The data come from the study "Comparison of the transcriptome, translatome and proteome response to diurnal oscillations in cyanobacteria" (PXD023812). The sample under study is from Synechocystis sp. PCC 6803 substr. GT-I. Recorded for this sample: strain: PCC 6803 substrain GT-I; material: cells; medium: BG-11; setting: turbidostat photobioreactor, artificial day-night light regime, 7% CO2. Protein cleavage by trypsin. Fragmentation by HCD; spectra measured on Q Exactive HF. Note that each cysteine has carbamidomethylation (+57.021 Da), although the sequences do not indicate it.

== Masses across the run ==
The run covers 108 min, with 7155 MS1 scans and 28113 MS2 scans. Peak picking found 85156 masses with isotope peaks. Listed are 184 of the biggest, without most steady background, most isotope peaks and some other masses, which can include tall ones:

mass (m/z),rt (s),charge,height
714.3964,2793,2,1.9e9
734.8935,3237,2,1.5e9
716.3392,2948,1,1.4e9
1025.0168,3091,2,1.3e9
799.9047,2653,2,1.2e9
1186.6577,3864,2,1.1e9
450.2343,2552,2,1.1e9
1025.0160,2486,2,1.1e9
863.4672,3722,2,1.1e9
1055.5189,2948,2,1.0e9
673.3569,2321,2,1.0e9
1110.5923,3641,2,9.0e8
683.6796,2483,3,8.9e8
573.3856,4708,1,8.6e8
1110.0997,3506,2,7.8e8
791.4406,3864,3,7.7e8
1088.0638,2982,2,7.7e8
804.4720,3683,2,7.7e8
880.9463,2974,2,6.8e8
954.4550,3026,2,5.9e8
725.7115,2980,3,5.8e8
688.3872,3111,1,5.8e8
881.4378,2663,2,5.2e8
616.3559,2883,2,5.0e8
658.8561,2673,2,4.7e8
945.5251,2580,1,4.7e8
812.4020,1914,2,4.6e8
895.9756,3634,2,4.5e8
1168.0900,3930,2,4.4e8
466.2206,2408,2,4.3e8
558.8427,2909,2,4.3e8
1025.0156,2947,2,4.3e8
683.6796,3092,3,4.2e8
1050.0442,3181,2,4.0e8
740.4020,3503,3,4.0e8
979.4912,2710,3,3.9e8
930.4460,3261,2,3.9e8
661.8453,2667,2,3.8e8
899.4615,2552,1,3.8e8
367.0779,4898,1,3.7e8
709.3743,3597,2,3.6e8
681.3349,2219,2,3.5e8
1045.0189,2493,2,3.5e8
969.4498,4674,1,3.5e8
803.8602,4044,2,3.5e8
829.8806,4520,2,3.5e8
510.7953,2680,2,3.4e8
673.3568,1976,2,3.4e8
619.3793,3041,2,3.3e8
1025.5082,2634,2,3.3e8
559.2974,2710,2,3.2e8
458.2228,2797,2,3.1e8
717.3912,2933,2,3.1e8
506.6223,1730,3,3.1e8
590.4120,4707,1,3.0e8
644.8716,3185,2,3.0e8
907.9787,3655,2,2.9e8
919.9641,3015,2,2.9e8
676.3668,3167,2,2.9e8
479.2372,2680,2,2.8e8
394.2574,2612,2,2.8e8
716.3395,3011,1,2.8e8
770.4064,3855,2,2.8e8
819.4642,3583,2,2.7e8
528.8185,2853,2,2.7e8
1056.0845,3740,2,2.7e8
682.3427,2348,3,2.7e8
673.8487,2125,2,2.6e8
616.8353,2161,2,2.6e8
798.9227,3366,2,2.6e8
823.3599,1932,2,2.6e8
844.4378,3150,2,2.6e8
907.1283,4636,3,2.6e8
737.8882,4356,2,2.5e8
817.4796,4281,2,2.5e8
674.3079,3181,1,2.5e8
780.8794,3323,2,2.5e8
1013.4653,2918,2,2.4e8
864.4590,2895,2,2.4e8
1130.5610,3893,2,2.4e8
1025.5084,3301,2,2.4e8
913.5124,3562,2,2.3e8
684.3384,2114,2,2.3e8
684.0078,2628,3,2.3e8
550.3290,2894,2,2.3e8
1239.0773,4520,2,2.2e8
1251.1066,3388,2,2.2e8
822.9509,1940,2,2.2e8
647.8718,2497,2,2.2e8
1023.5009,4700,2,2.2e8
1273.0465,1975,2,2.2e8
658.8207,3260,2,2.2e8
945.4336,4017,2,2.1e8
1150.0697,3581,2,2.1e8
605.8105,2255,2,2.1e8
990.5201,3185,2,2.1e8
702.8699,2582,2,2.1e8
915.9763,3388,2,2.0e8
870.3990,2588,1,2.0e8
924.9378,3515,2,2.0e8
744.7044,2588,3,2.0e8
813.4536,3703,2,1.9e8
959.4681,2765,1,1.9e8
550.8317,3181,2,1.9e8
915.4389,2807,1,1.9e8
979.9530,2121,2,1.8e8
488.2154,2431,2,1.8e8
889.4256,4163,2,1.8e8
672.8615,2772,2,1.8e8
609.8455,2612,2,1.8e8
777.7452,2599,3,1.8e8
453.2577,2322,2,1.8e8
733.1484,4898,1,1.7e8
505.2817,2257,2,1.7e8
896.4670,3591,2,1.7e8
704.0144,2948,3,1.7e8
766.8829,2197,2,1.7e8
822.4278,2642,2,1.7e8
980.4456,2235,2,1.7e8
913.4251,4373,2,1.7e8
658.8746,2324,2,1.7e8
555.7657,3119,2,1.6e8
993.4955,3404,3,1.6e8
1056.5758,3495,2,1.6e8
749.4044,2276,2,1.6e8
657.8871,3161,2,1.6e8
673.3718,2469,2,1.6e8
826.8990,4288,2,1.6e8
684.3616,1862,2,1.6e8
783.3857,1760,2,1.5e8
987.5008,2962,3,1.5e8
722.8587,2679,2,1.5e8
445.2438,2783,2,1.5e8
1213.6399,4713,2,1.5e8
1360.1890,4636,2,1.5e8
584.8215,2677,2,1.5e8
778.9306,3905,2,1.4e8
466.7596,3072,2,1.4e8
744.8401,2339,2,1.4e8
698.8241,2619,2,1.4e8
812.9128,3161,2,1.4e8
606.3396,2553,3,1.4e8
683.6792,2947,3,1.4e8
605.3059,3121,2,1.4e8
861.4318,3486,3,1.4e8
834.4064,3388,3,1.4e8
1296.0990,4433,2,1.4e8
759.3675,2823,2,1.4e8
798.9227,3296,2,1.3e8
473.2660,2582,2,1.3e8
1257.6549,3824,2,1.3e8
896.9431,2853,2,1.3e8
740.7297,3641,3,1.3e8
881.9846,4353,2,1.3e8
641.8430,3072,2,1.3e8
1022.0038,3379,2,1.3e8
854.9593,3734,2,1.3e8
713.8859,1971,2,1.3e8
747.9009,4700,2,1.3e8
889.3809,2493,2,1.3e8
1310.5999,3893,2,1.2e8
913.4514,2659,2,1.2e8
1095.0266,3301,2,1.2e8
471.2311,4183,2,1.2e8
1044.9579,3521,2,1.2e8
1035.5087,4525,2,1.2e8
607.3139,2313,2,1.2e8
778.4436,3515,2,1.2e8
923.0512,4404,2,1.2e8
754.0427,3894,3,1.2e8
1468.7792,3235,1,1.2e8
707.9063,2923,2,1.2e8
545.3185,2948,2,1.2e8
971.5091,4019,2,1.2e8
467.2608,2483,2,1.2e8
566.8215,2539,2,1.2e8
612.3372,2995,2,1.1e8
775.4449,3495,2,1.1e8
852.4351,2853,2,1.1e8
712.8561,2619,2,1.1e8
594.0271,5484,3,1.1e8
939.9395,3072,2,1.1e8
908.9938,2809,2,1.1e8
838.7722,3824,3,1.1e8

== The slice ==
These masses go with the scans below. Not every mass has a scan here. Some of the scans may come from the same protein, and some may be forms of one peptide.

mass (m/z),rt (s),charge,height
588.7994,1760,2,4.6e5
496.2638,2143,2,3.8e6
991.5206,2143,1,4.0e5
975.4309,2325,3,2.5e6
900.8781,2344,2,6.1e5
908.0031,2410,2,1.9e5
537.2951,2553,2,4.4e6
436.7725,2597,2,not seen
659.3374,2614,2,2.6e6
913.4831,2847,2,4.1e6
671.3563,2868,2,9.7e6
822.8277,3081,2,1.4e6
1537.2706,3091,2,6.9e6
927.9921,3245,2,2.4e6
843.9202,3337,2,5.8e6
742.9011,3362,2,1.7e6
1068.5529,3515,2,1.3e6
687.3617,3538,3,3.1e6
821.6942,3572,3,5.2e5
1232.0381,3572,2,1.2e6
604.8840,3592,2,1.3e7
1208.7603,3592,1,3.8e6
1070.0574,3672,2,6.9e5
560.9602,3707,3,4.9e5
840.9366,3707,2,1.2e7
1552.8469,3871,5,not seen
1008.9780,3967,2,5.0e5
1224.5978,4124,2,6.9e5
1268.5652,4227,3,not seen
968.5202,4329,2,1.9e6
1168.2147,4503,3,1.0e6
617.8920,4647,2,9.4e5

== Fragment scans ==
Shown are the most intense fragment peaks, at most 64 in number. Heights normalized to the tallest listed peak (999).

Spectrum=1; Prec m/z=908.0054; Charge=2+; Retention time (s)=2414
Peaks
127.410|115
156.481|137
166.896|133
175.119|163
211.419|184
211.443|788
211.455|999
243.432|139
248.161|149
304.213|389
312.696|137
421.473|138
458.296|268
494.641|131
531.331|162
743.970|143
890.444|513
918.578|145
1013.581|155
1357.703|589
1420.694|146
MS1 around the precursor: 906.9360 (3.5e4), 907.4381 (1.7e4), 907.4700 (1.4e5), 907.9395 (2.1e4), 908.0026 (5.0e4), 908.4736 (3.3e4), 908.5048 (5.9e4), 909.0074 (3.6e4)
Ion assignments:
| m/z | ion |
|---|---|
| 248.161 | y2 |
| 458.296 | y4 |
| 1013.581 | b9 |
| 1357.703 | b12 |
Possible peptides:
1) FAVRPETLVTNEPLTK, low, 60%

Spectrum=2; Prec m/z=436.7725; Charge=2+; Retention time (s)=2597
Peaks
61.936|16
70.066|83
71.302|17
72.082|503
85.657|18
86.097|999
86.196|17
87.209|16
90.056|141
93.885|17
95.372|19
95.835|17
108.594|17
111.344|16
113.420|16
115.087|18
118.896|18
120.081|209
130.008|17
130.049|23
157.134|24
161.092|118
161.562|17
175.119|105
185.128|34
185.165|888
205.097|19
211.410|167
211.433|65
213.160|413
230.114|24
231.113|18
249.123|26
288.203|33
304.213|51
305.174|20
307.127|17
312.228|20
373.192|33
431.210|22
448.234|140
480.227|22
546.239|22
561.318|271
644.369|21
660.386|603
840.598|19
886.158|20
Ion assignments:
| m/z | ion |
|---|---|
| 72.082 | imm V |
| 86.097 | imm L/I |
| 175.119 | y1 |
| 185.165 | a2 |
| 213.160 | b2 |
| 288.203 | y2 |
| 312.228 | b3 |
| 373.192 | internal VLC |
| 431.210 | y3-NH3 |
| 448.234 | y3 |
| 561.318 | y4 |
| 660.386 | y5 |
Possible peptides:
1) VIVLCLR, high, 99%

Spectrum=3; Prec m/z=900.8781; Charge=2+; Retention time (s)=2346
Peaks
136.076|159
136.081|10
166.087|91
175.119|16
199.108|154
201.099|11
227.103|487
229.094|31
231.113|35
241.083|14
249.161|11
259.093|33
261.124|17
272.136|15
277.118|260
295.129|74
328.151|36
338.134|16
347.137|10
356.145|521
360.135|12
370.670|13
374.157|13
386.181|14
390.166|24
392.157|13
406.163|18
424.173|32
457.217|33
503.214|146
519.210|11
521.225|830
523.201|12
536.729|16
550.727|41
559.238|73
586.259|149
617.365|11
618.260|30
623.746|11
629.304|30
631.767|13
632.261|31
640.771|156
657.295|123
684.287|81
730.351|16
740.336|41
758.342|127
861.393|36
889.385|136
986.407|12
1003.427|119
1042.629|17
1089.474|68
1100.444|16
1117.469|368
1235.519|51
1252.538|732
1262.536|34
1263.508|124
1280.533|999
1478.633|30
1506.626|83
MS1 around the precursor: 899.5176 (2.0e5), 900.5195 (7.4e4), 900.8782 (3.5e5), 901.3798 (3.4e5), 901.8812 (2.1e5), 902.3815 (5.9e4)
Ion assignments:
| m/z | ion |
|---|---|
| 136.076 | imm Y |
| 166.087 | y1 |
| 199.108 | internal PE-CO |
| 201.099 | internal NN-CO |
| 227.103 | internal PE |
| 229.094 | internal NN |
| 241.083 | internal EE-H2O |
| 259.093 | internal EE |
| 261.124 | internal YP |
| 272.136 | b2 |
| 277.118 | y2-H2O |
| 295.129 | y2 |
| 338.134 | internal PEE-H2O |
| 347.137 | internal TMN |
| 356.145 | internal PEE |
| 360.135 | internal MNN |
| 370.670 | b7-H2O^2 |
| 386.181 | b3 |
| 390.166 | internal YPE |
| 392.157 | internal NNY |
| 406.163 | y3-H2O |
| 424.173 | y3 |
| 457.217 | b4 |
| 503.214 | y4-H2O |
| 519.210 | internal YPEE |
| 521.225 | y4 |
| 523.201 | internal MNNY |
| 550.727 | b10-NH3^2 |
| 559.238 | b10^2 |
| 586.259 | b5 |
| 629.304 | a6 |
| 631.767 | b11-H2O^2 |
| 632.261 | b11-NH3^2 |
| 640.771 | b11^2 |
| 657.295 | b6 |
| 684.287 | y5 |
| 730.351 | a7 |
| 740.336 | b7-H2O |
| 758.342 | b7 |
| 861.393 | a8 |
| 889.385 | b8 |
| 986.407 | b9-NH3 |
| 1003.427 | b9 |
| 1089.474 | a10 |
| 1100.444 | b10-NH3 |
| 1117.469 | b10 |
| 1252.538 | a11 |
| 1263.508 | b11-NH3 |
| 1280.533 | b11 |
| 1478.633 | a13 |
| 1506.626 | b13 |
Possible peptides:
1) RDNAEATMNNYPEEF, high, 99%

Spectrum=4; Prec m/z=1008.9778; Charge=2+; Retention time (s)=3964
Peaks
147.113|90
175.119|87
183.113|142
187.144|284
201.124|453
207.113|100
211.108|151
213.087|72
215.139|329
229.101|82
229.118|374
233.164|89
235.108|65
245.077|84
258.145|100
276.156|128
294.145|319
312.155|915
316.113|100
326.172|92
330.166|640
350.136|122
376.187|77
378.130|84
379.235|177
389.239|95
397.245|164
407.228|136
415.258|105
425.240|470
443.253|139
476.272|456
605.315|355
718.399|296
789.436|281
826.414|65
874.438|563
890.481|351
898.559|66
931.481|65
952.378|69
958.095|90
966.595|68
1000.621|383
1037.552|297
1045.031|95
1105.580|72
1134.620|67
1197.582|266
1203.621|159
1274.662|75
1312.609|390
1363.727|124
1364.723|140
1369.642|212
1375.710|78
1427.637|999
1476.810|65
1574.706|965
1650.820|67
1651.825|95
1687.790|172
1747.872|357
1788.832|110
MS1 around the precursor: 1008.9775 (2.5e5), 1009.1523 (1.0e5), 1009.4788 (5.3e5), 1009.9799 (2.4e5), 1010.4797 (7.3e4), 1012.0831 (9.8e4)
Ion assignments:
| m/z | ion |
|---|---|
| 147.113 | y1 |
| 187.144 | internal TL-CO |
| 201.124 | a2 |
| 211.108 | b2-H2O |
| 215.139 | internal TL |
| 229.118 | b2 |
| 258.145 | y2-H2O |
| 276.156 | y2 |
| 312.155 | b3-H2O |
| 330.166 | b3 |
| 376.187 | internal LFD |
| 378.130 | internal FDD |
| 389.239 | y3 |
| 415.258 | a4 |
| 425.240 | b4-H2O |
| 443.253 | b4 |
| 476.272 | y4 |
| 605.315 | y5 |
| 718.399 | y6 |
| 789.436 | y7 |
| 890.481 | y8 |
| 1037.552 | y9 |
| 1197.582 | y10 |
| 1312.609 | y11 |
| 1427.637 | y12 |
| 1574.706 | y13 |
| 1687.790 | y14 |
| 1788.832 | y15 |
Possible peptides:
1) EVTLFDDCFTALESLEK, high, 99%

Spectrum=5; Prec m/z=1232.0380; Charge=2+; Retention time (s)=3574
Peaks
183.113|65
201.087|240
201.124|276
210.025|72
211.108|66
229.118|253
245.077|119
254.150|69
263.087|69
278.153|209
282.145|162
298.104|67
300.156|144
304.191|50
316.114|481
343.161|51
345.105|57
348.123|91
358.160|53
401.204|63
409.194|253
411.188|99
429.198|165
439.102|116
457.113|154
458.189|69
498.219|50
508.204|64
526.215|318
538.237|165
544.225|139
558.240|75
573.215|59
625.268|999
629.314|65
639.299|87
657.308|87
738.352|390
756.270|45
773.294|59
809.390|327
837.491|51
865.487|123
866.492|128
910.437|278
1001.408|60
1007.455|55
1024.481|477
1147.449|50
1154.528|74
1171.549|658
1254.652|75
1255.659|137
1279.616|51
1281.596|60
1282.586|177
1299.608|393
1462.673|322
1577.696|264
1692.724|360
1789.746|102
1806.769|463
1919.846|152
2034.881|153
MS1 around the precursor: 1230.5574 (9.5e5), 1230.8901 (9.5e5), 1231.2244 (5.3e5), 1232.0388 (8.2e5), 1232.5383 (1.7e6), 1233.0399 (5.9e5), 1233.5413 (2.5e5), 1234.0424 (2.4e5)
Ion assignments:
| m/z | ion |
|---|---|
| 201.087 | internal AE |
| 201.124 | a2 |
| 211.108 | b2-H2O |
| 229.118 | b2 |
| 245.077 | internal ED |
| 263.087 | internal MM |
| 278.153 | y2 |
| 282.145 | b3-H2O |
| 298.104 | internal AED-H2O |
| 300.156 | b3 |
| 316.114 | internal AED |
| 343.161 | internal DLN |
| 345.105 | internal NDD |
| 348.123 | internal SEM |
| 358.160 | internal EDL |
| 401.204 | a4 |
| 409.194 | y3 |
| 411.188 | b4-H2O |
| 429.198 | b4 |
| 458.189 | internal DLND |
| 526.215 | b5-H2O |
| 538.237 | y4 |
| 544.225 | b5 |
| 625.268 | y5 |
| 629.314 | a6 |
| 639.299 | b6-H2O |
| 657.308 | b6 |
| 738.352 | y6 |
| 809.390 | y7 |
| 910.437 | y8 |
| 1001.408 | b9 |
| 1007.455 | y9-NH3 |
| 1024.481 | y9 |
| 1147.449 | b10-NH3 |
| 1154.528 | y10-NH3 |
| 1171.549 | y10 |
| 1281.596 | y11-H2O |
| 1282.586 | y11-NH3 |
| 1299.608 | y11 |
| 1462.673 | y12 |
| 1577.696 | y13 |
| 1692.724 | y14 |
| 1789.746 | y15-NH3 |
| 1806.769 | y15 |
| 1919.846 | y16 |
| 2034.881 | y17 |
Possible peptides:
1) EVAEDLNDDYQFNTAISEMMK, high, 99%

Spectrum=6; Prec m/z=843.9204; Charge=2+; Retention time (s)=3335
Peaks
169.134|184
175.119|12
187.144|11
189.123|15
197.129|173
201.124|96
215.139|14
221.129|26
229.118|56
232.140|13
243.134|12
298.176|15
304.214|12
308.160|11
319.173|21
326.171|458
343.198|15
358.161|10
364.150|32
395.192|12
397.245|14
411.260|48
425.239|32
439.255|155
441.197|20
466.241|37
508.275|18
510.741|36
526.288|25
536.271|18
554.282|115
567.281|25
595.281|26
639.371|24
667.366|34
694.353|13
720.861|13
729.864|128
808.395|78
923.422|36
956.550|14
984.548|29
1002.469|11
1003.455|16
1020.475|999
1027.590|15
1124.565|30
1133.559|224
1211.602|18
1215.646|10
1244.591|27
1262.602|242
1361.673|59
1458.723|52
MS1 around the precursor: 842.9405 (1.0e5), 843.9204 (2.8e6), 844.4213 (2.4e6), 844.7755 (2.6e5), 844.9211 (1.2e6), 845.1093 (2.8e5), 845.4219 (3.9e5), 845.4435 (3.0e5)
Ion assignments:
| m/z | ion |
|---|---|
| 169.134 | internal PV-CO |
| 175.119 | y1 |
| 197.129 | internal PV |
| 201.124 | a2 |
| 215.139 | internal EL-CO |
| 229.118 | b2 |
| 232.140 | y2 |
| 243.134 | internal EL |
| 298.176 | a3 |
| 308.160 | b3-H2O |
| 319.173 | y3 |
| 326.171 | b3 |
| 364.150 | internal EFS |
| 397.245 | a4 |
| 425.239 | b4 |
| 439.255 | internal LPVE |
| 466.241 | y4 |
| 510.741 | y9^2 |
| 526.288 | a5 |
| 536.271 | b5-H2O |
| 554.282 | b5 |
| 567.281 | y10^2 |
| 595.281 | y5 |
| 639.371 | a6 |
| 667.366 | b6 |
| 694.353 | y6 |
| 720.861 | y13-H2O^2 |
| 729.864 | y13^2 |
| 808.395 | y7 |
| 923.422 | y8 |
| 1002.469 | y9-H2O |
| 1003.455 | y9-NH3 |
| 1020.475 | y9 |
| 1133.559 | y10 |
| 1244.591 | y11-H2O |
| 1262.602 | y11 |
| 1361.673 | y12 |
| 1458.723 | y13 |
Possible peptides:
1) DLPVELPDNVEFSGR, high, 99%

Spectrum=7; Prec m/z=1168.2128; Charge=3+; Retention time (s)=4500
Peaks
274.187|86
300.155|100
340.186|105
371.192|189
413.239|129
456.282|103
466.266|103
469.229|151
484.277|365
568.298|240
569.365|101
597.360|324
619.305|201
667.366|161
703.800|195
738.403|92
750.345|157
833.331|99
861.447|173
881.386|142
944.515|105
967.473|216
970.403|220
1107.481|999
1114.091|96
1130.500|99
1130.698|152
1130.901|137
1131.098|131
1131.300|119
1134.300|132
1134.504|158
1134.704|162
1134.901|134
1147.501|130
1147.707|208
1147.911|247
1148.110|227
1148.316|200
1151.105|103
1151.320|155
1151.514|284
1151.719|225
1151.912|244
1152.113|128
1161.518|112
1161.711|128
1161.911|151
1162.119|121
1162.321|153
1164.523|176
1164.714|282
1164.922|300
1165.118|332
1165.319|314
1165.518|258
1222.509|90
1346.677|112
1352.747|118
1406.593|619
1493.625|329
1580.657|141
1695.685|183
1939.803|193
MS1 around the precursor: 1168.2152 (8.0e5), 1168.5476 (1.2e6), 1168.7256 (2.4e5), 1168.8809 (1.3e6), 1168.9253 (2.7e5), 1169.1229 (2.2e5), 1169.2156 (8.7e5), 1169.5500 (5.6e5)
Ion assignments:
| m/z | ion |
|---|---|
| 274.187 | y2 |
| 300.155 | internal LAD |
| 340.186 | internal LPE |
| 371.192 | b4 |
| 413.239 | internal LADL |
| 456.282 | a5 |
| 466.266 | b5-H2O |
| 469.229 | internal PEIE |
| 484.277 | b5 |
| 568.298 | internal PEIEV |
| 569.365 | a6 |
| 597.360 | b6 |
| 619.305 | y5 |
| 667.366 | internal PEIEVV |
| 703.800 | y12^2 |
| 750.345 | y6 |
| 881.386 | y7 |
| 970.403 | y17^2 |
| 1107.481 | y9 |
| 1222.509 | y10 |
| 1406.593 | y12 |
| 1493.625 | y13 |
| 1580.657 | y14 |
| 1695.685 | y15 |
| 1939.803 | y17 |
Possible peptides:
1) ALADLLPEIEVVANDPFN[+0.9840]SSPSDPEMMSEEVR, fairly high, 90%

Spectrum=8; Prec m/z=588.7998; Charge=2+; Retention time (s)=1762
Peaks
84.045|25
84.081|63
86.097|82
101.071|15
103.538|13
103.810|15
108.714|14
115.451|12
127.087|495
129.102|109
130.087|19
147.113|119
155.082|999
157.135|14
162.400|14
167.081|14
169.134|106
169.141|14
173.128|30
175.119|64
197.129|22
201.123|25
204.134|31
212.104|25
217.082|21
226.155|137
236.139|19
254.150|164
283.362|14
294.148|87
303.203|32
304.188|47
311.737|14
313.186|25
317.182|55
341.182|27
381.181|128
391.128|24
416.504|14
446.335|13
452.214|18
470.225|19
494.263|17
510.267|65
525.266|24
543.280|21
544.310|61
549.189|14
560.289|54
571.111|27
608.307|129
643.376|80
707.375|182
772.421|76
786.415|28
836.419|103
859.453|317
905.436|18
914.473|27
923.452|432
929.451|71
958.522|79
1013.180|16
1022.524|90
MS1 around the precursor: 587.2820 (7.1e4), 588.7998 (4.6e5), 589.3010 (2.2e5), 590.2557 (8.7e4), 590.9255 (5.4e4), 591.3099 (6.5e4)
Ion assignments:
| m/z | ion |
|---|---|
| 84.045 | imm E-H2O |
| 84.081 | imm K-NH3 |
| 86.097 | imm L/I |
| 127.087 | a2 |
| 129.102 | y1-H2O |
| 130.087 | y1-NH3 |
| 147.113 | y1 |
| 155.082 | b2 |
| 169.134 | internal PV-CO |
| 173.128 | internal LS-CO |
| 197.129 | internal PV |
| 201.123 | internal LS |
| 217.082 | internal SE |
| 226.155 | a3 |
| 236.139 | b3-H2O |
| 254.150 | b3 |
| 294.148 | y2 |
| 313.186 | a4 |
| 317.182 | y3-CH4SO |
| 341.182 | b4 |
| 381.181 | y3 |
| 452.214 | b5-H2O |
| 470.225 | b5 |
| 494.263 | y4 |
| 544.310 | y5-CH4SO |
| 560.289 | y10^2 |
| 608.307 | y5 |
| 643.376 | y6-CH4SO |
| 707.375 | y6 |
| 772.421 | y7-CH4SO |
| 836.419 | y7 |
| 859.453 | y8-CH4SO |
| 905.436 | y8-H2O |
| 923.452 | y8 |
| 958.522 | y9-CH4SO |
| 1022.524 | y9 |
Possible peptides:
1) GPVSEVNLSM[+15.9949]K, high, 99%

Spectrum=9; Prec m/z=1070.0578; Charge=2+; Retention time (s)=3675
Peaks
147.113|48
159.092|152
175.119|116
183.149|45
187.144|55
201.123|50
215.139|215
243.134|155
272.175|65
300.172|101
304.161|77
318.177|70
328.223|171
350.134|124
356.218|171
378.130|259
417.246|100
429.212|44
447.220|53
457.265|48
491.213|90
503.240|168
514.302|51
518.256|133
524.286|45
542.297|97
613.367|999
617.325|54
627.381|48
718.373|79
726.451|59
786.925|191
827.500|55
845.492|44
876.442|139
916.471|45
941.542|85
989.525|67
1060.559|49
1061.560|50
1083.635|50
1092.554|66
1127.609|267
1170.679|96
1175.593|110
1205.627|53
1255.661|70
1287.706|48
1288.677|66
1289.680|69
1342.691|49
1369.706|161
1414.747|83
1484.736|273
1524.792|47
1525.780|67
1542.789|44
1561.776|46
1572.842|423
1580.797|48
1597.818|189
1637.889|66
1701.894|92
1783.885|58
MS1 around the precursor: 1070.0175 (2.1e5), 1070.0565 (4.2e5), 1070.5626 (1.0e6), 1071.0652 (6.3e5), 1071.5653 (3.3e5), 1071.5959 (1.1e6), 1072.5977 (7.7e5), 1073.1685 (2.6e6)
Ion assignments:
| m/z | ion |
|---|---|
| 159.092 | imm W |
| 175.119 | y1 |
| 215.139 | a2 |
| 243.134 | b2 |
| 272.175 | internal LW-CO |
| 300.172 | internal LW |
| 304.161 | y2 |
| 328.223 | a3 |
| 356.218 | b3 |
| 417.246 | y3 |
| 514.302 | a4 |
| 524.286 | b4-H2O |
| 542.297 | b4 |
| 613.367 | y5 |
| 726.451 | y6 |
| 827.500 | y7 |
| 941.542 | y8 |
| 1127.609 | y10 |
| 1255.661 | y11 |
| 1369.706 | y12 |
| 1484.736 | y13 |
| 1580.797 | y14-NH3 |
| 1597.818 | y14 |
| 1783.885 | y15 |
Possible peptides:
1) EILWLDNQGENTIPVLER, high, 99%

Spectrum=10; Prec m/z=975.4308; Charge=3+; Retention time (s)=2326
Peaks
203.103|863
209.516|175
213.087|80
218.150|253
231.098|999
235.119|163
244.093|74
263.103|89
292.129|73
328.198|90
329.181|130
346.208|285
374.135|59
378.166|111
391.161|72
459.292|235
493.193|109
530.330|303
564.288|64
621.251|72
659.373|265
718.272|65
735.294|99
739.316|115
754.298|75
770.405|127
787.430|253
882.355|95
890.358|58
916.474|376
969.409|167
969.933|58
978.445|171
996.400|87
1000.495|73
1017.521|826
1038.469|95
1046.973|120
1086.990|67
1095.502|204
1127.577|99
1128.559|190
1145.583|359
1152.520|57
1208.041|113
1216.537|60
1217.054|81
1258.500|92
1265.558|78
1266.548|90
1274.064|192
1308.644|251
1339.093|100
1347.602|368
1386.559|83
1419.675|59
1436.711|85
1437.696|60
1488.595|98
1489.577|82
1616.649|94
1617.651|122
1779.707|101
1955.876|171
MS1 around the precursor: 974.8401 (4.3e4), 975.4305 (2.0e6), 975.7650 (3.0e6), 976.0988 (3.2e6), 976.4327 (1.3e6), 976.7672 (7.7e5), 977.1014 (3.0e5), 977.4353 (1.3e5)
Ion assignments:
| m/z | ion |
|---|---|
| 203.103 | a2 |
| 213.087 | b2-H2O |
| 218.150 | y2 |
| 231.098 | b2 |
| 235.119 | internal PH |
| 244.093 | internal DQ |
| 263.103 | internal FD |
| 292.129 | internal QY |
| 328.198 | y3-H2O |
| 329.181 | y3-NH3 |
| 346.208 | y3 |
| 378.166 | b3 |
| 391.161 | internal FDQ |
| 459.292 | y4 |
| 493.193 | b4 |
| 530.330 | y5 |
| 564.288 | y10-H2O^2 |
| 621.251 | b5 |
| 659.373 | y6 |
| 718.272 | b6-NH3 |
| 735.294 | b6 |
| 754.298 | internal PHPFCD |
| 770.405 | y7-NH3 |
| 787.430 | y7 |
| 890.358 | b14^2 |
| 916.474 | y8 |
| 969.409 | b8 |
| 969.933 | y16-NH3^2 |
| 978.445 | y16^2 |
| 996.400 | b16-NH3^2 |
| 1000.495 | y9-NH3 |
| 1017.521 | y9 |
| 1038.469 | y17-NH3^2 |
| 1046.973 | y17^2 |
| 1086.990 | y18-NH3^2 |
| 1095.502 | y18^2 |
| 1127.577 | y10-H2O |
| 1128.559 | y10-NH3 |
| 1145.583 | y10 |
| 1152.520 | y19^2 |
| 1208.041 | y20-NH3^2 |
| 1265.558 | y21-NH3^2 |
| 1274.064 | y21^2 |
| 1308.644 | y11 |
| 1339.093 | y22-NH3^2 |
| 1347.602 | y22^2 |
| 1419.675 | y12-NH3 |
| 1436.711 | y12 |
| 1488.595 | b12 |
| 1616.649 | b13 |
| 1617.651 | b13 isotope |
| 1779.707 | b14 |
| 1955.876 | y16 |
Possible peptides:
1) TEFDQNPHPFCDQYQTEQEALQAK, high, 99%

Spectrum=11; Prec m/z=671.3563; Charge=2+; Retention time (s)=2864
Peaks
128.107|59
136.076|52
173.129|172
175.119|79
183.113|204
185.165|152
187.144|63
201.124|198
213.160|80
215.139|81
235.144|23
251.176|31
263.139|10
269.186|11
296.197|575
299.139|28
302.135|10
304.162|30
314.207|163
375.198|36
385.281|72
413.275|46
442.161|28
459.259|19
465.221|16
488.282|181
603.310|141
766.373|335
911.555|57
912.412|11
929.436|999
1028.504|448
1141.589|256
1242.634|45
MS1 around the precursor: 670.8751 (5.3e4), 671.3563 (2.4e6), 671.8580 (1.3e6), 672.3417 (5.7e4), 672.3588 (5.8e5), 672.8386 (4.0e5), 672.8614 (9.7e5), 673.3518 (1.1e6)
Ion assignments:
| m/z | ion |
|---|---|
| 136.076 | imm Y |
| 173.129 | a2 |
| 175.119 | y1 |
| 183.113 | b2-H2O |
| 185.165 | internal LV-CO |
| 187.144 | internal TL-CO |
| 201.124 | b2 |
| 213.160 | internal LV |
| 215.139 | internal TL |
| 235.144 | internal VY-CO |
| 263.139 | internal VY |
| 296.197 | b3-H2O |
| 304.162 | y2 |
| 314.207 | b3 |
| 375.198 | y3 |
| 385.281 | a4 |
| 413.275 | b4 |
| 442.161 | internal YYD |
| 465.221 | y7^2 |
| 488.282 | y4 |
| 603.310 | y5 |
| 766.373 | y6 |
| 912.412 | y7-NH3 |
| 929.436 | y7 |
| 1028.504 | y8 |
| 1141.589 | y9 |
| 1242.634 | y10 |
Possible peptides:
1) VTLVYYDLAER, high, 99%

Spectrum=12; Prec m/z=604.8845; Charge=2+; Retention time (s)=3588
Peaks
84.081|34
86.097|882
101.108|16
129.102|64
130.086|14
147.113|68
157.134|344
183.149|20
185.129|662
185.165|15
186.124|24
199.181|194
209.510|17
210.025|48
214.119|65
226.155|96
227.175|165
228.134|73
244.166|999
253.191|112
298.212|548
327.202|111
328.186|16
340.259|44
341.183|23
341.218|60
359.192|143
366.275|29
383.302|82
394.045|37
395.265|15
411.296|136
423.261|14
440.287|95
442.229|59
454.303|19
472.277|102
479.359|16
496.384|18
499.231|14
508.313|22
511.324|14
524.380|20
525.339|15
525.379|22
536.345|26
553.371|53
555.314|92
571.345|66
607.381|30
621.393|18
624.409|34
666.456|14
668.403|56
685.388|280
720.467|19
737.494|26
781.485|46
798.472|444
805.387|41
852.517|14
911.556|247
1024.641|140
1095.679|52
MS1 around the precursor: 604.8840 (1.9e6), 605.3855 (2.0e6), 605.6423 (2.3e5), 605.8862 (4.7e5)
Ion assignments:
| m/z | ion |
|---|---|
| 84.081 | imm K-NH3 |
| 86.097 | imm L/I |
| 101.108 | imm K |
| 129.102 | y1-H2O |
| 130.086 | y1-NH3 |
| 147.113 | y1 |
| 157.134 | a2 |
| 185.129 | b2 |
| 186.124 | internal NV-CO |
| 199.181 | internal LL-CO |
| 214.119 | internal NV |
| 226.155 | y2-H2O |
| 227.175 | internal LL |
| 228.134 | internal LN |
| 244.166 | y2 |
| 298.212 | b3 |
| 327.202 | internal LNV |
| 328.186 | internal VID |
| 340.259 | internal LLL |
| 341.183 | y3-H2O |
| 341.218 | internal LLN |
| 359.192 | y3 |
| 383.302 | a4 |
| 411.296 | b4 |
| 440.287 | internal LLNV |
| 442.229 | internal NVID |
| 454.303 | internal LLLN |
| 472.277 | y4 |
| 496.384 | a5 |
| 524.380 | b5 |
| 571.345 | y5 |
| 621.393 | b6-NH3 |
| 685.388 | y6 |
| 720.467 | b7-NH3 |
| 737.494 | b7 |
| 798.472 | y7 |
| 911.556 | y8 |
| 1024.641 | y9 |
| 1095.679 | y10 |
Possible peptides:
1) LALLLNVIDPK, high, 99%

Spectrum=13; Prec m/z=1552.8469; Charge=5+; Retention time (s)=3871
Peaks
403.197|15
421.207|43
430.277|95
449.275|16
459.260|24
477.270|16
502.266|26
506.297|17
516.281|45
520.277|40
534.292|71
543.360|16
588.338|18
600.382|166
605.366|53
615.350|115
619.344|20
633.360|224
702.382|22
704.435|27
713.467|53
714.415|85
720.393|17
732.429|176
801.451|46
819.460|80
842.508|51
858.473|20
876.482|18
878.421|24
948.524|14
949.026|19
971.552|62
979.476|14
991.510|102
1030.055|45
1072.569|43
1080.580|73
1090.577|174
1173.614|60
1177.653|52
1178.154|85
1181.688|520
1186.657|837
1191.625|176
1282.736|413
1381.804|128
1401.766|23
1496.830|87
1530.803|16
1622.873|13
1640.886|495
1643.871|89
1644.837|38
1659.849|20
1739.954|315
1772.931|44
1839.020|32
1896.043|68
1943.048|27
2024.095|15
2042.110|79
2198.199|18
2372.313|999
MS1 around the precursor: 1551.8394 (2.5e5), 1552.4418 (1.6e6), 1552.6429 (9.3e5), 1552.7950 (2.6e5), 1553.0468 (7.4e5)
Ion assignments: none made
Possible peptides: unassigned

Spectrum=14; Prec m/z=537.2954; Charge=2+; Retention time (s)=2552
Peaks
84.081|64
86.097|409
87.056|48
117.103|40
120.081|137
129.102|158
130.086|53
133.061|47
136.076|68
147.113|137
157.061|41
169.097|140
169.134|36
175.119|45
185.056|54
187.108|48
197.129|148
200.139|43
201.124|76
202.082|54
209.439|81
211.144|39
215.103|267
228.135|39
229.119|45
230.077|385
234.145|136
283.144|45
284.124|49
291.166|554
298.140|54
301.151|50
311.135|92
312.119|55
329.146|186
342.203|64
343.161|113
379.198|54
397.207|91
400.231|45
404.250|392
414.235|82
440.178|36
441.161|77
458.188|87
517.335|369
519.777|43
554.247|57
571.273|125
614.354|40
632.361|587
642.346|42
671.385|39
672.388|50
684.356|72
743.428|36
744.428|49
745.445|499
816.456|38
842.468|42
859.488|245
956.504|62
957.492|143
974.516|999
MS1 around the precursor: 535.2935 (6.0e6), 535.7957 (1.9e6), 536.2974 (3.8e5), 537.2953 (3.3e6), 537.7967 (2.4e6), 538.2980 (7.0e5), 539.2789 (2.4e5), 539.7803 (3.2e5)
Ion assignments:
| m/z | ion |
|---|---|
| 84.081 | imm K-NH3 |
| 86.097 | imm L/I |
| 87.056 | imm N |
| 129.102 | y1-H2O |
| 130.086 | y1-NH3 |
| 147.113 | y1 |
| 187.108 | a2 |
| 200.139 | internal NL-CO |
| 201.124 | internal LD-CO |
| 202.082 | internal N[+0.9840]N-CO |
| 215.103 | b2 |
| 228.135 | internal NL |
| 229.119 | internal LD |
| 230.077 | internal N[+0.9840]N |
| 234.145 | y2 |
| 291.166 | y3 |
| 301.151 | a3 |
| 311.135 | b3-H2O |
| 312.119 | b3-NH3 |
| 329.146 | b3 |
| 342.203 | internal LDL |
| 343.161 | internal N[+0.9840]NL |
| 404.250 | y4 |
| 458.188 | internal N[+0.9840]NLD |
| 517.335 | y5 |
| 614.354 | y6-H2O |
| 632.361 | y6 |
| 745.445 | y7 |
| 842.468 | y8-NH3 |
| 859.488 | y8 |
| 956.504 | y9-H2O |
| 957.492 | y9-NH3 |
| 974.516 | y9 |
Possible peptides:
1) VN[+0.9840]NLDLLGSK, high, 99%

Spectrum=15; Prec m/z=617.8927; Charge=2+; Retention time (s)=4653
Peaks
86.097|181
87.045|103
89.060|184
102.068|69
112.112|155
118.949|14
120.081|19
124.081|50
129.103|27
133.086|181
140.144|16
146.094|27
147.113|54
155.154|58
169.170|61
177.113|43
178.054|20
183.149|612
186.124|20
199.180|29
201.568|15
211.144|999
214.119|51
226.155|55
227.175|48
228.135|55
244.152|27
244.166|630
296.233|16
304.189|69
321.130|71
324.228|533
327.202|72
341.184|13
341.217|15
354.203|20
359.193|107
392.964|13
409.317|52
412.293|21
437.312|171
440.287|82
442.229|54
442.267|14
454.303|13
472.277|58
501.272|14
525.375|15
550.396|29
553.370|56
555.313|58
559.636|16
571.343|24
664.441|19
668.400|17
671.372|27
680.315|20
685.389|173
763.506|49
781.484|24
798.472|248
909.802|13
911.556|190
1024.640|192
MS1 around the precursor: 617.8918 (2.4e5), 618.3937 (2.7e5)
Compared with scan 12, the neutral mass is about 26.02 Da heavier. Shared peaks include that scan's y2, y3, y4, y5, y6, y7, y8 and y9. Shifted by that mass: scan 12's b2 to 211.144, b3 to 324.228, b4 to 437.312, b5 to 550.396, b7 to 763.506.
Ion assignments:
| m/z | ion |
|---|---|
| 86.097 | imm L/I |
| 112.112 | a1 |
| 129.103 | y1-H2O |
| 147.113 | y1 |
| 183.149 | a2 |
| 186.124 | internal NV-CO |
| 199.180 | internal LL-CO |
| 211.144 | b2 |
| 214.119 | internal NV |
| 226.155 | y2-H2O |
| 227.175 | internal LL |
| 228.135 | internal LN |
| 244.166 | y2 |
| 296.233 | a3 |
| 324.228 | b3 |
| 327.202 | internal LNV |
| 341.184 | y3-H2O |
| 341.217 | internal LLN |
| 359.193 | y3 |
| 409.317 | a4 |
| 437.312 | b4 |
| 440.287 | internal LLNV |
| 442.229 | internal NVID |
| 454.303 | internal LLLN |
| 472.277 | y4 |
| 550.396 | b5 |
| 571.343 | y5 |
| 664.441 | b6 |
| 685.389 | y6 |
| 763.506 | b7 |
| 798.472 | y7 |
| 911.556 | y8 |
| 1024.640 | y9 |
Possible peptides:
1) [+26.0157]-LALLLNVIDPK, fairly high, 90%

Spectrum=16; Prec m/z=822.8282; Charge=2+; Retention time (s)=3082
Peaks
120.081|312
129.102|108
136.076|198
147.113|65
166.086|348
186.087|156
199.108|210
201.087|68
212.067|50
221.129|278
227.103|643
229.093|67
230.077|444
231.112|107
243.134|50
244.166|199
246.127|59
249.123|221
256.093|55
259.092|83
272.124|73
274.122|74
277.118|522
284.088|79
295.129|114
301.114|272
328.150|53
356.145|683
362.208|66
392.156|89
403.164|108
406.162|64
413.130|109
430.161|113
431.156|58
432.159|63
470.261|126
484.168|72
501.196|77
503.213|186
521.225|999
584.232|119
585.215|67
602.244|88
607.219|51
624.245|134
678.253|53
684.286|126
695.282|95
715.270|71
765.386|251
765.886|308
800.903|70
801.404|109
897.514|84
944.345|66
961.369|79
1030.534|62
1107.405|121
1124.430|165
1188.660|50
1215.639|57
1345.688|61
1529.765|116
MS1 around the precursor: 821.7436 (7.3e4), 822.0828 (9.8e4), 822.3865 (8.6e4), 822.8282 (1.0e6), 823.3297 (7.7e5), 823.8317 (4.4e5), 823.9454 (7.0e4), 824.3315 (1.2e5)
Against scan 3, the neutral mass is about 156.10 Da lighter. Shared peaks include that scan's y1, y2, y4 and y5. Shifted by that mass: scan 3's b3 to 230.077 (b2 here), b4 to 301.114 (b3 here), b5 to 430.161 (b4 here), b6 to 501.196 (b5 here), b7 to 602.244 (b6 here).
Ion assignments:
| m/z | ion |
|---|---|
| 120.081 | imm F |
| 136.076 | imm Y |
| 166.086 | y1 |
| 186.087 | internal NA |
| 199.108 | internal PE-CO |
| 201.087 | internal AE |
| 212.067 | b2-H2O |
| 227.103 | internal PE |
| 229.093 | internal NN |
| 230.077 | b2 |
| 259.092 | internal EE |
| 272.124 | internal AEA |
| 277.118 | y2-H2O |
| 284.088 | b3-NH3 |
| 295.129 | y2 |
| 301.114 | b3 |
| 356.145 | internal PEE |
| 392.156 | internal NNY |
| 406.162 | y3-H2O |
| 413.130 | b4-NH3 |
| 430.161 | b4 |
| 484.168 | b5-NH3 |
| 501.196 | b5 |
| 503.213 | y4-H2O |
| 521.225 | y4 |
| 584.232 | b6-H2O |
| 585.215 | b6-NH3 |
| 602.244 | b6 |
| 684.286 | y5 |
| 715.270 | b7-H2O |
| 944.345 | b9-NH3 |
| 961.369 | b9 |
| 1107.405 | b10-NH3 |
| 1124.430 | b10 |
Possible peptides:
1) DNAEATMNNYPEEF, high, 99%

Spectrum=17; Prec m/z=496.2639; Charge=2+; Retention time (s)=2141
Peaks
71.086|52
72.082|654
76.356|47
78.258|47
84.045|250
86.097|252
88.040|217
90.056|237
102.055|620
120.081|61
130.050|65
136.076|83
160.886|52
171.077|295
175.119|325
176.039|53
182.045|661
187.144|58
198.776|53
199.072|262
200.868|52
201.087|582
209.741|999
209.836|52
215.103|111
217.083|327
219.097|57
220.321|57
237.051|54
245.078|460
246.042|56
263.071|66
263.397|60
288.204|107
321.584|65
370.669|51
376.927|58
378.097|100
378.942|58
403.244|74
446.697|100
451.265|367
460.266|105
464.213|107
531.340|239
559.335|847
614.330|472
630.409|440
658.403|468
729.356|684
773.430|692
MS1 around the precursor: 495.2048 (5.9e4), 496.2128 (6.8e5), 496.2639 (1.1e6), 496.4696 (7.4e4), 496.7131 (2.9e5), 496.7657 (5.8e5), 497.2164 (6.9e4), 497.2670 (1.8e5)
Ion assignments:
| m/z | ion |
|---|---|
| 72.082 | imm V |
| 84.045 | imm E-H2O |
| 88.040 | imm D |
| 90.056 | y1 |
| 102.055 | imm E |
| 120.081 | imm F |
| 201.087 | y2-H2O |
| 219.097 | y2 |
| 403.244 | b3 |
| 460.266 | b4 |
| 531.340 | a5 |
| 559.335 | b5 |
| 630.409 | a6 |
| 658.403 | b6 |
| 773.430 | b7 |
Possible peptides:
1) RVFGVVDEA, high, 99%
Further peaks fit a co-eluting peptide: DM[+15.9949]DYYLR, 2+, precursor 496.21. Ions: y1 175.119, b2 263.071, y2 288.204, b3 378.097, y3 451.265, y4 614.330, y5 729.356

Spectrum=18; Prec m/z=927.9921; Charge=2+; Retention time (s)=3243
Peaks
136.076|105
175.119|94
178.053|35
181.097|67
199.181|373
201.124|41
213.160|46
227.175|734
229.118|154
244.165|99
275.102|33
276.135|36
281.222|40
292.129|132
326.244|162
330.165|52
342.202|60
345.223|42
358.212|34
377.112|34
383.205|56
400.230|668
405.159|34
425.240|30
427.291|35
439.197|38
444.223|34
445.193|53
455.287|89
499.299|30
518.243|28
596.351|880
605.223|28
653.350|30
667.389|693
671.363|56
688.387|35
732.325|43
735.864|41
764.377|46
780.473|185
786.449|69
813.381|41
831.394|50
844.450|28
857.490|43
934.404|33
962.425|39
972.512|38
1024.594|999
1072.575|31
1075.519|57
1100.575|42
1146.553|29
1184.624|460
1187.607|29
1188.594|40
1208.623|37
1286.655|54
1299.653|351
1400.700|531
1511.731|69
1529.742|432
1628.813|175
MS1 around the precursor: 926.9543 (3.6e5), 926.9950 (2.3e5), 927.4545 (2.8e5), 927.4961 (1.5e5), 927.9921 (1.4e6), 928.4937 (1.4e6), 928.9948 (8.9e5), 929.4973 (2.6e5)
Ion assignments:
| m/z | ion |
|---|---|
| 175.119 | y1 |
| 199.181 | a2 |
| 201.124 | internal VE-CO |
| 213.160 | internal LV |
| 227.175 | b2 |
| 229.118 | internal VE |
| 326.244 | b3 |
| 330.165 | internal VET |
| 342.202 | internal LVE |
| 358.212 | internal PFL |
| 377.112 | internal TDC |
| 383.205 | y3-NH3 |
| 400.230 | y3 |
| 405.159 | internal CPF |
| 427.291 | a4 |
| 445.193 | internal VETD |
| 455.287 | b4 |
| 499.299 | y4 |
| 518.243 | internal CPFL |
| 596.351 | y5 |
| 653.350 | b6-H2O |
| 667.389 | y6 |
| 671.363 | b6 |
| 780.473 | y7 |
| 813.381 | b7-H2O |
| 831.394 | b7 |
| 1024.594 | y9 |
| 1075.519 | b9 |
| 1184.624 | y10 |
| 1188.594 | b10 |
| 1299.653 | y11 |
| 1400.700 | y12 |
| 1511.731 | y13-H2O |
| 1529.742 | y13 |
| 1628.813 | y14 |
Possible peptides:
1) LLVETDCPFLAPVPQR, high, 99%

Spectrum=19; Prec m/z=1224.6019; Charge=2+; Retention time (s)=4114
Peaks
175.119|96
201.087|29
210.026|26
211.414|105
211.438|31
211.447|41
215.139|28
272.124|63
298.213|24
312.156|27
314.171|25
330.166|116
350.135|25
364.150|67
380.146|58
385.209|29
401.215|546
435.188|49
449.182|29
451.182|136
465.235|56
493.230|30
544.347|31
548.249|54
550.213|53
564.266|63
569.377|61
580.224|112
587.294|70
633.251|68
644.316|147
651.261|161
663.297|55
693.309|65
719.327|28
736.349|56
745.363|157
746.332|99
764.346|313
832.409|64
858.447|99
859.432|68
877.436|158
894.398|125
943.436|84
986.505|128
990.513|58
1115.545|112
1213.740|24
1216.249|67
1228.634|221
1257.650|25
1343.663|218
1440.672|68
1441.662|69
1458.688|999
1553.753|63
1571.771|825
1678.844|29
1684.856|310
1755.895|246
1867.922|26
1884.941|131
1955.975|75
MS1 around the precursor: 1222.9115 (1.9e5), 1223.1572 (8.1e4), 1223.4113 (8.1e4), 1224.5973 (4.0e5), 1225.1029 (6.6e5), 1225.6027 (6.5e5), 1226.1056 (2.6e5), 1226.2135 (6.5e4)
Ion assignments:
| m/z | ion |
|---|---|
| 175.119 | y1 |
| 201.087 | internal AE |
| 215.139 | b2 |
| 272.124 | internal AEA |
| 298.213 | internal ALL |
| 312.156 | b3-H2O |
| 314.171 | internal EAL |
| 330.166 | b3 |
| 350.135 | internal DYA |
| 364.150 | internal YAE |
| 380.146 | internal TDY |
| 385.209 | internal AEAL |
| 401.215 | y3 |
| 435.188 | internal YAEA |
| 451.182 | internal TDYA |
| 465.235 | a4 |
| 493.230 | b4 |
| 564.266 | b5 |
| 587.294 | y4 |
| 644.316 | y5 |
| 693.309 | b6 |
| 736.349 | a7 |
| 745.363 | y6 |
| 746.332 | b7-H2O |
| 764.346 | b7 |
| 858.447 | y7 |
| 877.436 | b8 |
| 986.505 | y8 |
| 990.513 | b9 |
| 1115.545 | y9 |
| 1228.634 | y10 |
| 1343.663 | y11 |
| 1440.672 | y12-H2O |
| 1441.662 | y12-NH3 |
| 1458.688 | y12 |
| 1553.753 | y13-H2O |
| 1571.771 | y13 |
| 1684.856 | y14 |
| 1755.895 | y15 |
| 1867.922 | y16-NH3 |
| 1884.941 | y16 |
| 1955.975 | y17 |
Possible peptides:
1) ITDYAEALLN[+0.9840]DLEQLTGWPER, high, 99%

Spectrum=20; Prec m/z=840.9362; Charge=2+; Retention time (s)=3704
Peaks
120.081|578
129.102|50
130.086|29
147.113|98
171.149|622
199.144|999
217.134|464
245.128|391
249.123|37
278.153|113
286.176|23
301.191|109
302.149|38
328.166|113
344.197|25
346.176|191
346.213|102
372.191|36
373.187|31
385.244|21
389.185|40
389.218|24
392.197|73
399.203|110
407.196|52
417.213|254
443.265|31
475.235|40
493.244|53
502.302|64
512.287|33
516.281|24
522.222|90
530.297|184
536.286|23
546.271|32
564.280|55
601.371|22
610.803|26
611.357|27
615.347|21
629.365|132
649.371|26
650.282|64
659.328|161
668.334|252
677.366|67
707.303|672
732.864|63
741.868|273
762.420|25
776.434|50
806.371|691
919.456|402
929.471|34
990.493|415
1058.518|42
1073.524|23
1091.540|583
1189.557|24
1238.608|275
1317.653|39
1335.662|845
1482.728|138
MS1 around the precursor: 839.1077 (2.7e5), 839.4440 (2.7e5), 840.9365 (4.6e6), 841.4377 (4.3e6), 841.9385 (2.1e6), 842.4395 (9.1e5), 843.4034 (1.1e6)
Ion assignments:
| m/z | ion |
|---|---|
| 120.081 | imm F |
| 129.102 | y1-H2O |
| 130.086 | y1-NH3 |
| 147.113 | y1 |
| 171.149 | a2 |
| 199.144 | b2 |
| 217.134 | internal FP-CO |
| 245.128 | internal FP |
| 249.123 | internal FT |
| 278.153 | y2 |
| 286.176 | internal TAI |
| 328.166 | internal PFT-H2O |
| 344.197 | internal VFP |
| 346.176 | internal PFT |
| 346.213 | b3 |
| 385.244 | internal TAIV |
| 389.185 | y3-H2O |
| 392.197 | internal FPF |
| 407.196 | y3 |
| 417.213 | internal PFTA |
| 443.265 | b4 |
| 493.244 | internal FPFT |
| 522.222 | y4 |
| 530.297 | internal PFTAI |
| 546.271 | y10^2 |
| 610.803 | y11-H2O^2 |
| 629.365 | internal PFTAIV |
| 650.282 | y5 |
| 659.328 | y12-H2O^2 |
| 668.334 | y12^2 |
| 707.303 | y6 |
| 732.864 | y13-H2O^2 |
| 741.868 | y13^2 |
| 762.420 | b7 |
| 806.371 | y7 |
| 919.456 | y8 |
| 990.493 | y9 |
| 1073.524 | y10-H2O |
| 1091.540 | y10 |
| 1238.608 | y11 |
| 1317.653 | y12-H2O |
| 1335.662 | y12 |
| 1482.728 | y13 |
Possible peptides:
1) VVFPFTAIVGQDEMK, high, 99%

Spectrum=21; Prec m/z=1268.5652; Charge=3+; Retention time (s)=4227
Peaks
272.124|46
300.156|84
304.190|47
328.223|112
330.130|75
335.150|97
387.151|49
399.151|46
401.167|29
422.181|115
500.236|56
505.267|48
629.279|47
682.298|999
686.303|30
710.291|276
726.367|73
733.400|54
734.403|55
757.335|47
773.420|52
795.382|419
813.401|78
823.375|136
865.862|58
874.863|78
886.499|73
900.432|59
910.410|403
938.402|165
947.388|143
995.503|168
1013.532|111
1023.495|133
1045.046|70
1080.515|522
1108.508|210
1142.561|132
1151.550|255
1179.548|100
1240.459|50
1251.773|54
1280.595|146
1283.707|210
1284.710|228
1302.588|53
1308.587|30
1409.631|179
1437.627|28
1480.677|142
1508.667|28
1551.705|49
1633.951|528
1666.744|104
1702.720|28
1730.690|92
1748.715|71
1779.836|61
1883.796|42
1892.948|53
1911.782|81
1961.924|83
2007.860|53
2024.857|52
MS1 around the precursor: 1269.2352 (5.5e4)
Ion assignments: none made
Possible peptides: none found

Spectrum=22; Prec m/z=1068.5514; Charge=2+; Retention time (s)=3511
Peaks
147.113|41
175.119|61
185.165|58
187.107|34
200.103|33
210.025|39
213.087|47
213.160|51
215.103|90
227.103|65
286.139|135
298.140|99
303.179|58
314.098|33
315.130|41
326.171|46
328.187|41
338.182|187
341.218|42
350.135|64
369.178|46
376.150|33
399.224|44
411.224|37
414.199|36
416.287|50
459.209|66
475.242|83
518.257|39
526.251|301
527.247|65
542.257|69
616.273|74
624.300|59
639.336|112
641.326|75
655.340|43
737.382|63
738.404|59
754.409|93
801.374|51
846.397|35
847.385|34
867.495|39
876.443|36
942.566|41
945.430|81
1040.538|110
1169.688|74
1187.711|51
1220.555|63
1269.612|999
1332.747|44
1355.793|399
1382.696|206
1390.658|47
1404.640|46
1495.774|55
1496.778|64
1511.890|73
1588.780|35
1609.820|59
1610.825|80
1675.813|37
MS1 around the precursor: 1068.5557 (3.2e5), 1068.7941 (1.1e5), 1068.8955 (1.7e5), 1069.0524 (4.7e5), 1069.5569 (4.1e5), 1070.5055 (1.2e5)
Ion assignments:
| m/z | ion |
|---|---|
| 175.119 | y1 |
| 185.165 | a2 |
| 187.107 | internal VN[+0.9840]-CO |
| 200.103 | internal AQ |
| 213.160 | b2 |
| 215.103 | internal VN[+0.9840] |
| 286.139 | internal VN[+0.9840]A |
| 315.130 | internal N[+0.9840]AQ |
| 328.187 | b3 |
| 338.182 | y2 |
| 341.218 | internal NLL |
| 399.224 | b4 |
| 414.199 | internal VN[+0.9840]AQ |
| 616.273 | y4 |
| 624.300 | b6-NH3 |
| 641.326 | b6 |
| 737.382 | b7-NH3 |
| 754.409 | b7 |
| 867.495 | b8 |
| 945.430 | y7 |
| 1269.612 | y10 |
| 1382.696 | y11 |
| 1495.774 | y12 |
| 1496.778 | y12 isotope |
| 1609.820 | y13 |
| 1610.825 | y13 isotope |
Possible peptides:
1) IVN[+0.9840]AQNLLPQVTIDYDYR, high, 99%

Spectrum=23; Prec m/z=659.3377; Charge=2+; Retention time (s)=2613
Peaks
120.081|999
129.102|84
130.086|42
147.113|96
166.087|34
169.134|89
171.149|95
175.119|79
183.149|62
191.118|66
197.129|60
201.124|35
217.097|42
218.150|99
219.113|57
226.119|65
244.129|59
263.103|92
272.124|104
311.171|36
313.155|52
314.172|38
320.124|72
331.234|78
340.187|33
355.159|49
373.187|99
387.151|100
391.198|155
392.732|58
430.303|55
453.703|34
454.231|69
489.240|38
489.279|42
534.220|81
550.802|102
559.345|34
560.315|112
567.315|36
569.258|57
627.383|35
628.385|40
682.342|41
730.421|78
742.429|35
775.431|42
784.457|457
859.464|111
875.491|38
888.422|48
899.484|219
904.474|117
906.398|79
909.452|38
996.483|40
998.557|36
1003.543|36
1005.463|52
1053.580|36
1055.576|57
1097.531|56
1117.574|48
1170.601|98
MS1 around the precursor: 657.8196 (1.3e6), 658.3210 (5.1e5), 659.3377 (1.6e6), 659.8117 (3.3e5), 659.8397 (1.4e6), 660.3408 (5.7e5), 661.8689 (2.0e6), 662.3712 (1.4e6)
Ion assignments:
| m/z | ion |
|---|---|
| 120.081 | imm F |
| 129.102 | y1-H2O |
| 130.086 | y1-NH3 |
| 147.113 | y1 |
| 201.124 | y2-NH3 |
| 218.150 | y2 |
| 226.119 | internal PQ |
| 263.103 | b2 |
| 272.124 | internal N[+0.9840]GV |
| 320.124 | b3 |
| 331.234 | y3 |
| 355.159 | internal PQE |
| 387.151 | internal N[+0.9840]GVD |
| 392.732 | y7^2 |
| 430.303 | y4 |
| 454.231 | internal PQEV |
| 534.220 | b5 |
| 559.345 | y5 |
| 567.315 | internal PQEVL |
| 784.457 | y7 |
| 899.484 | y8 |
| 998.557 | y9 |
| 1055.576 | y10 |
| 1170.601 | y11 |
Possible peptides:
1) FN[+0.9840]GVDPQEVLAK, high, 99%

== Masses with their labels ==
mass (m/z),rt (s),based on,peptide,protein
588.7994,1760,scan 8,GPVSEVNLSM[+15.9949]K,ccmK3
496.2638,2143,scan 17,RVFGVVDEA,chlI
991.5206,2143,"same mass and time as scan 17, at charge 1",RVFGVVDEA,chlI
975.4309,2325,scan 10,TEFDQNPHPFCDQYQTEQEALQAK,chlI
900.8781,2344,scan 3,RDNAEATMNNYPEEF,ssb
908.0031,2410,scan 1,FAVRPETLVTNEPLTK (uncertain),"leuS, if the peptide is right"
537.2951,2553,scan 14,VN[+0.9840]NLDLLGSK,ssb
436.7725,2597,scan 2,VIVLCLR,chlI
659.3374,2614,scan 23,FN[+0.9840]GVDPQEVLAK,leuS
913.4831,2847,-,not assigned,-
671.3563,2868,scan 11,VTLVYYDLAER,ccmK3
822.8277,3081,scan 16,DNAEATMNNYPEEF,ssb
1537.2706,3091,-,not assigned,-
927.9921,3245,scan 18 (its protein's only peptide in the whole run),LLVETDCPFLAPVPQR,dtd3 (rests on one peptide)
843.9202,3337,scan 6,DLPVELPDNVEFSGR,leuS
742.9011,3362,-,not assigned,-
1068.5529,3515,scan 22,IVN[+0.9840]AQNLLPQVTIDYDYR,chlI
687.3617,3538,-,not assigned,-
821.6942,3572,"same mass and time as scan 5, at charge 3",EVAEDLNDDYQFNTAISEMMK,leuS
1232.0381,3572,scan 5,EVAEDLNDDYQFNTAISEMMK,leuS
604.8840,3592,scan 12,LALLLNVIDPK,chlI
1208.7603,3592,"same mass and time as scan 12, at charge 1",LALLLNVIDPK,chlI
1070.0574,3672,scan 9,EILWLDNQGENTIPVLER,Slr0816 protein (P74049)
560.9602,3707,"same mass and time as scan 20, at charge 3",VVFPFTAIVGQDEMK,chlI
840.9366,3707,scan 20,VVFPFTAIVGQDEMK,chlI
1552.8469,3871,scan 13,not assigned,-
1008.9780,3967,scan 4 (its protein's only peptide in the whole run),EVTLFDDCFTALESLEK,folC (rests on one peptide)
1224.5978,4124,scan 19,ITDYAEALLN[+0.9840]DLEQLTGWPER,leuS
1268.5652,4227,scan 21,not assigned,-
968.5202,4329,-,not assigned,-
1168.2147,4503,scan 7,ALADLLPEIEVVANDPFN[+0.9840]SSPSDPEMMSEEVR,chlI
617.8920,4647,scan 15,[+26.0157]-LALLLNVIDPK,chlI

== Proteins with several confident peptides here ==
- Scans 2, 7, 10, 12, 15, 17, 20 and 22: 7 peptides of Magnesium-chelatase subunit ChlI (chlI, P51634). These scans cover residues 14-39, 59-90, 234-275, 320-326 and 349-357 of its 357 residues.
- Scans 3, 14 and 16: 3 peptides of Single-stranded DNA-binding protein 1 (ssb, Q55499). These scans cover residues 97-121 of its 121 residues.
- Scans 5, 6, 19 and 23: 4 peptides of Leucine--tRNA ligase (leuS, P73274). These scans cover residues 196-216, 453-467, 628-639 and 722-742 of its 869 residues. Scan 1 may belong here too.
- Scans 8 and 11: 2 peptides of Carboxysome shell protein CcmK3 (ccmK3, P73406). These scans cover residues 29-39 and 48-58 of its 103 residues.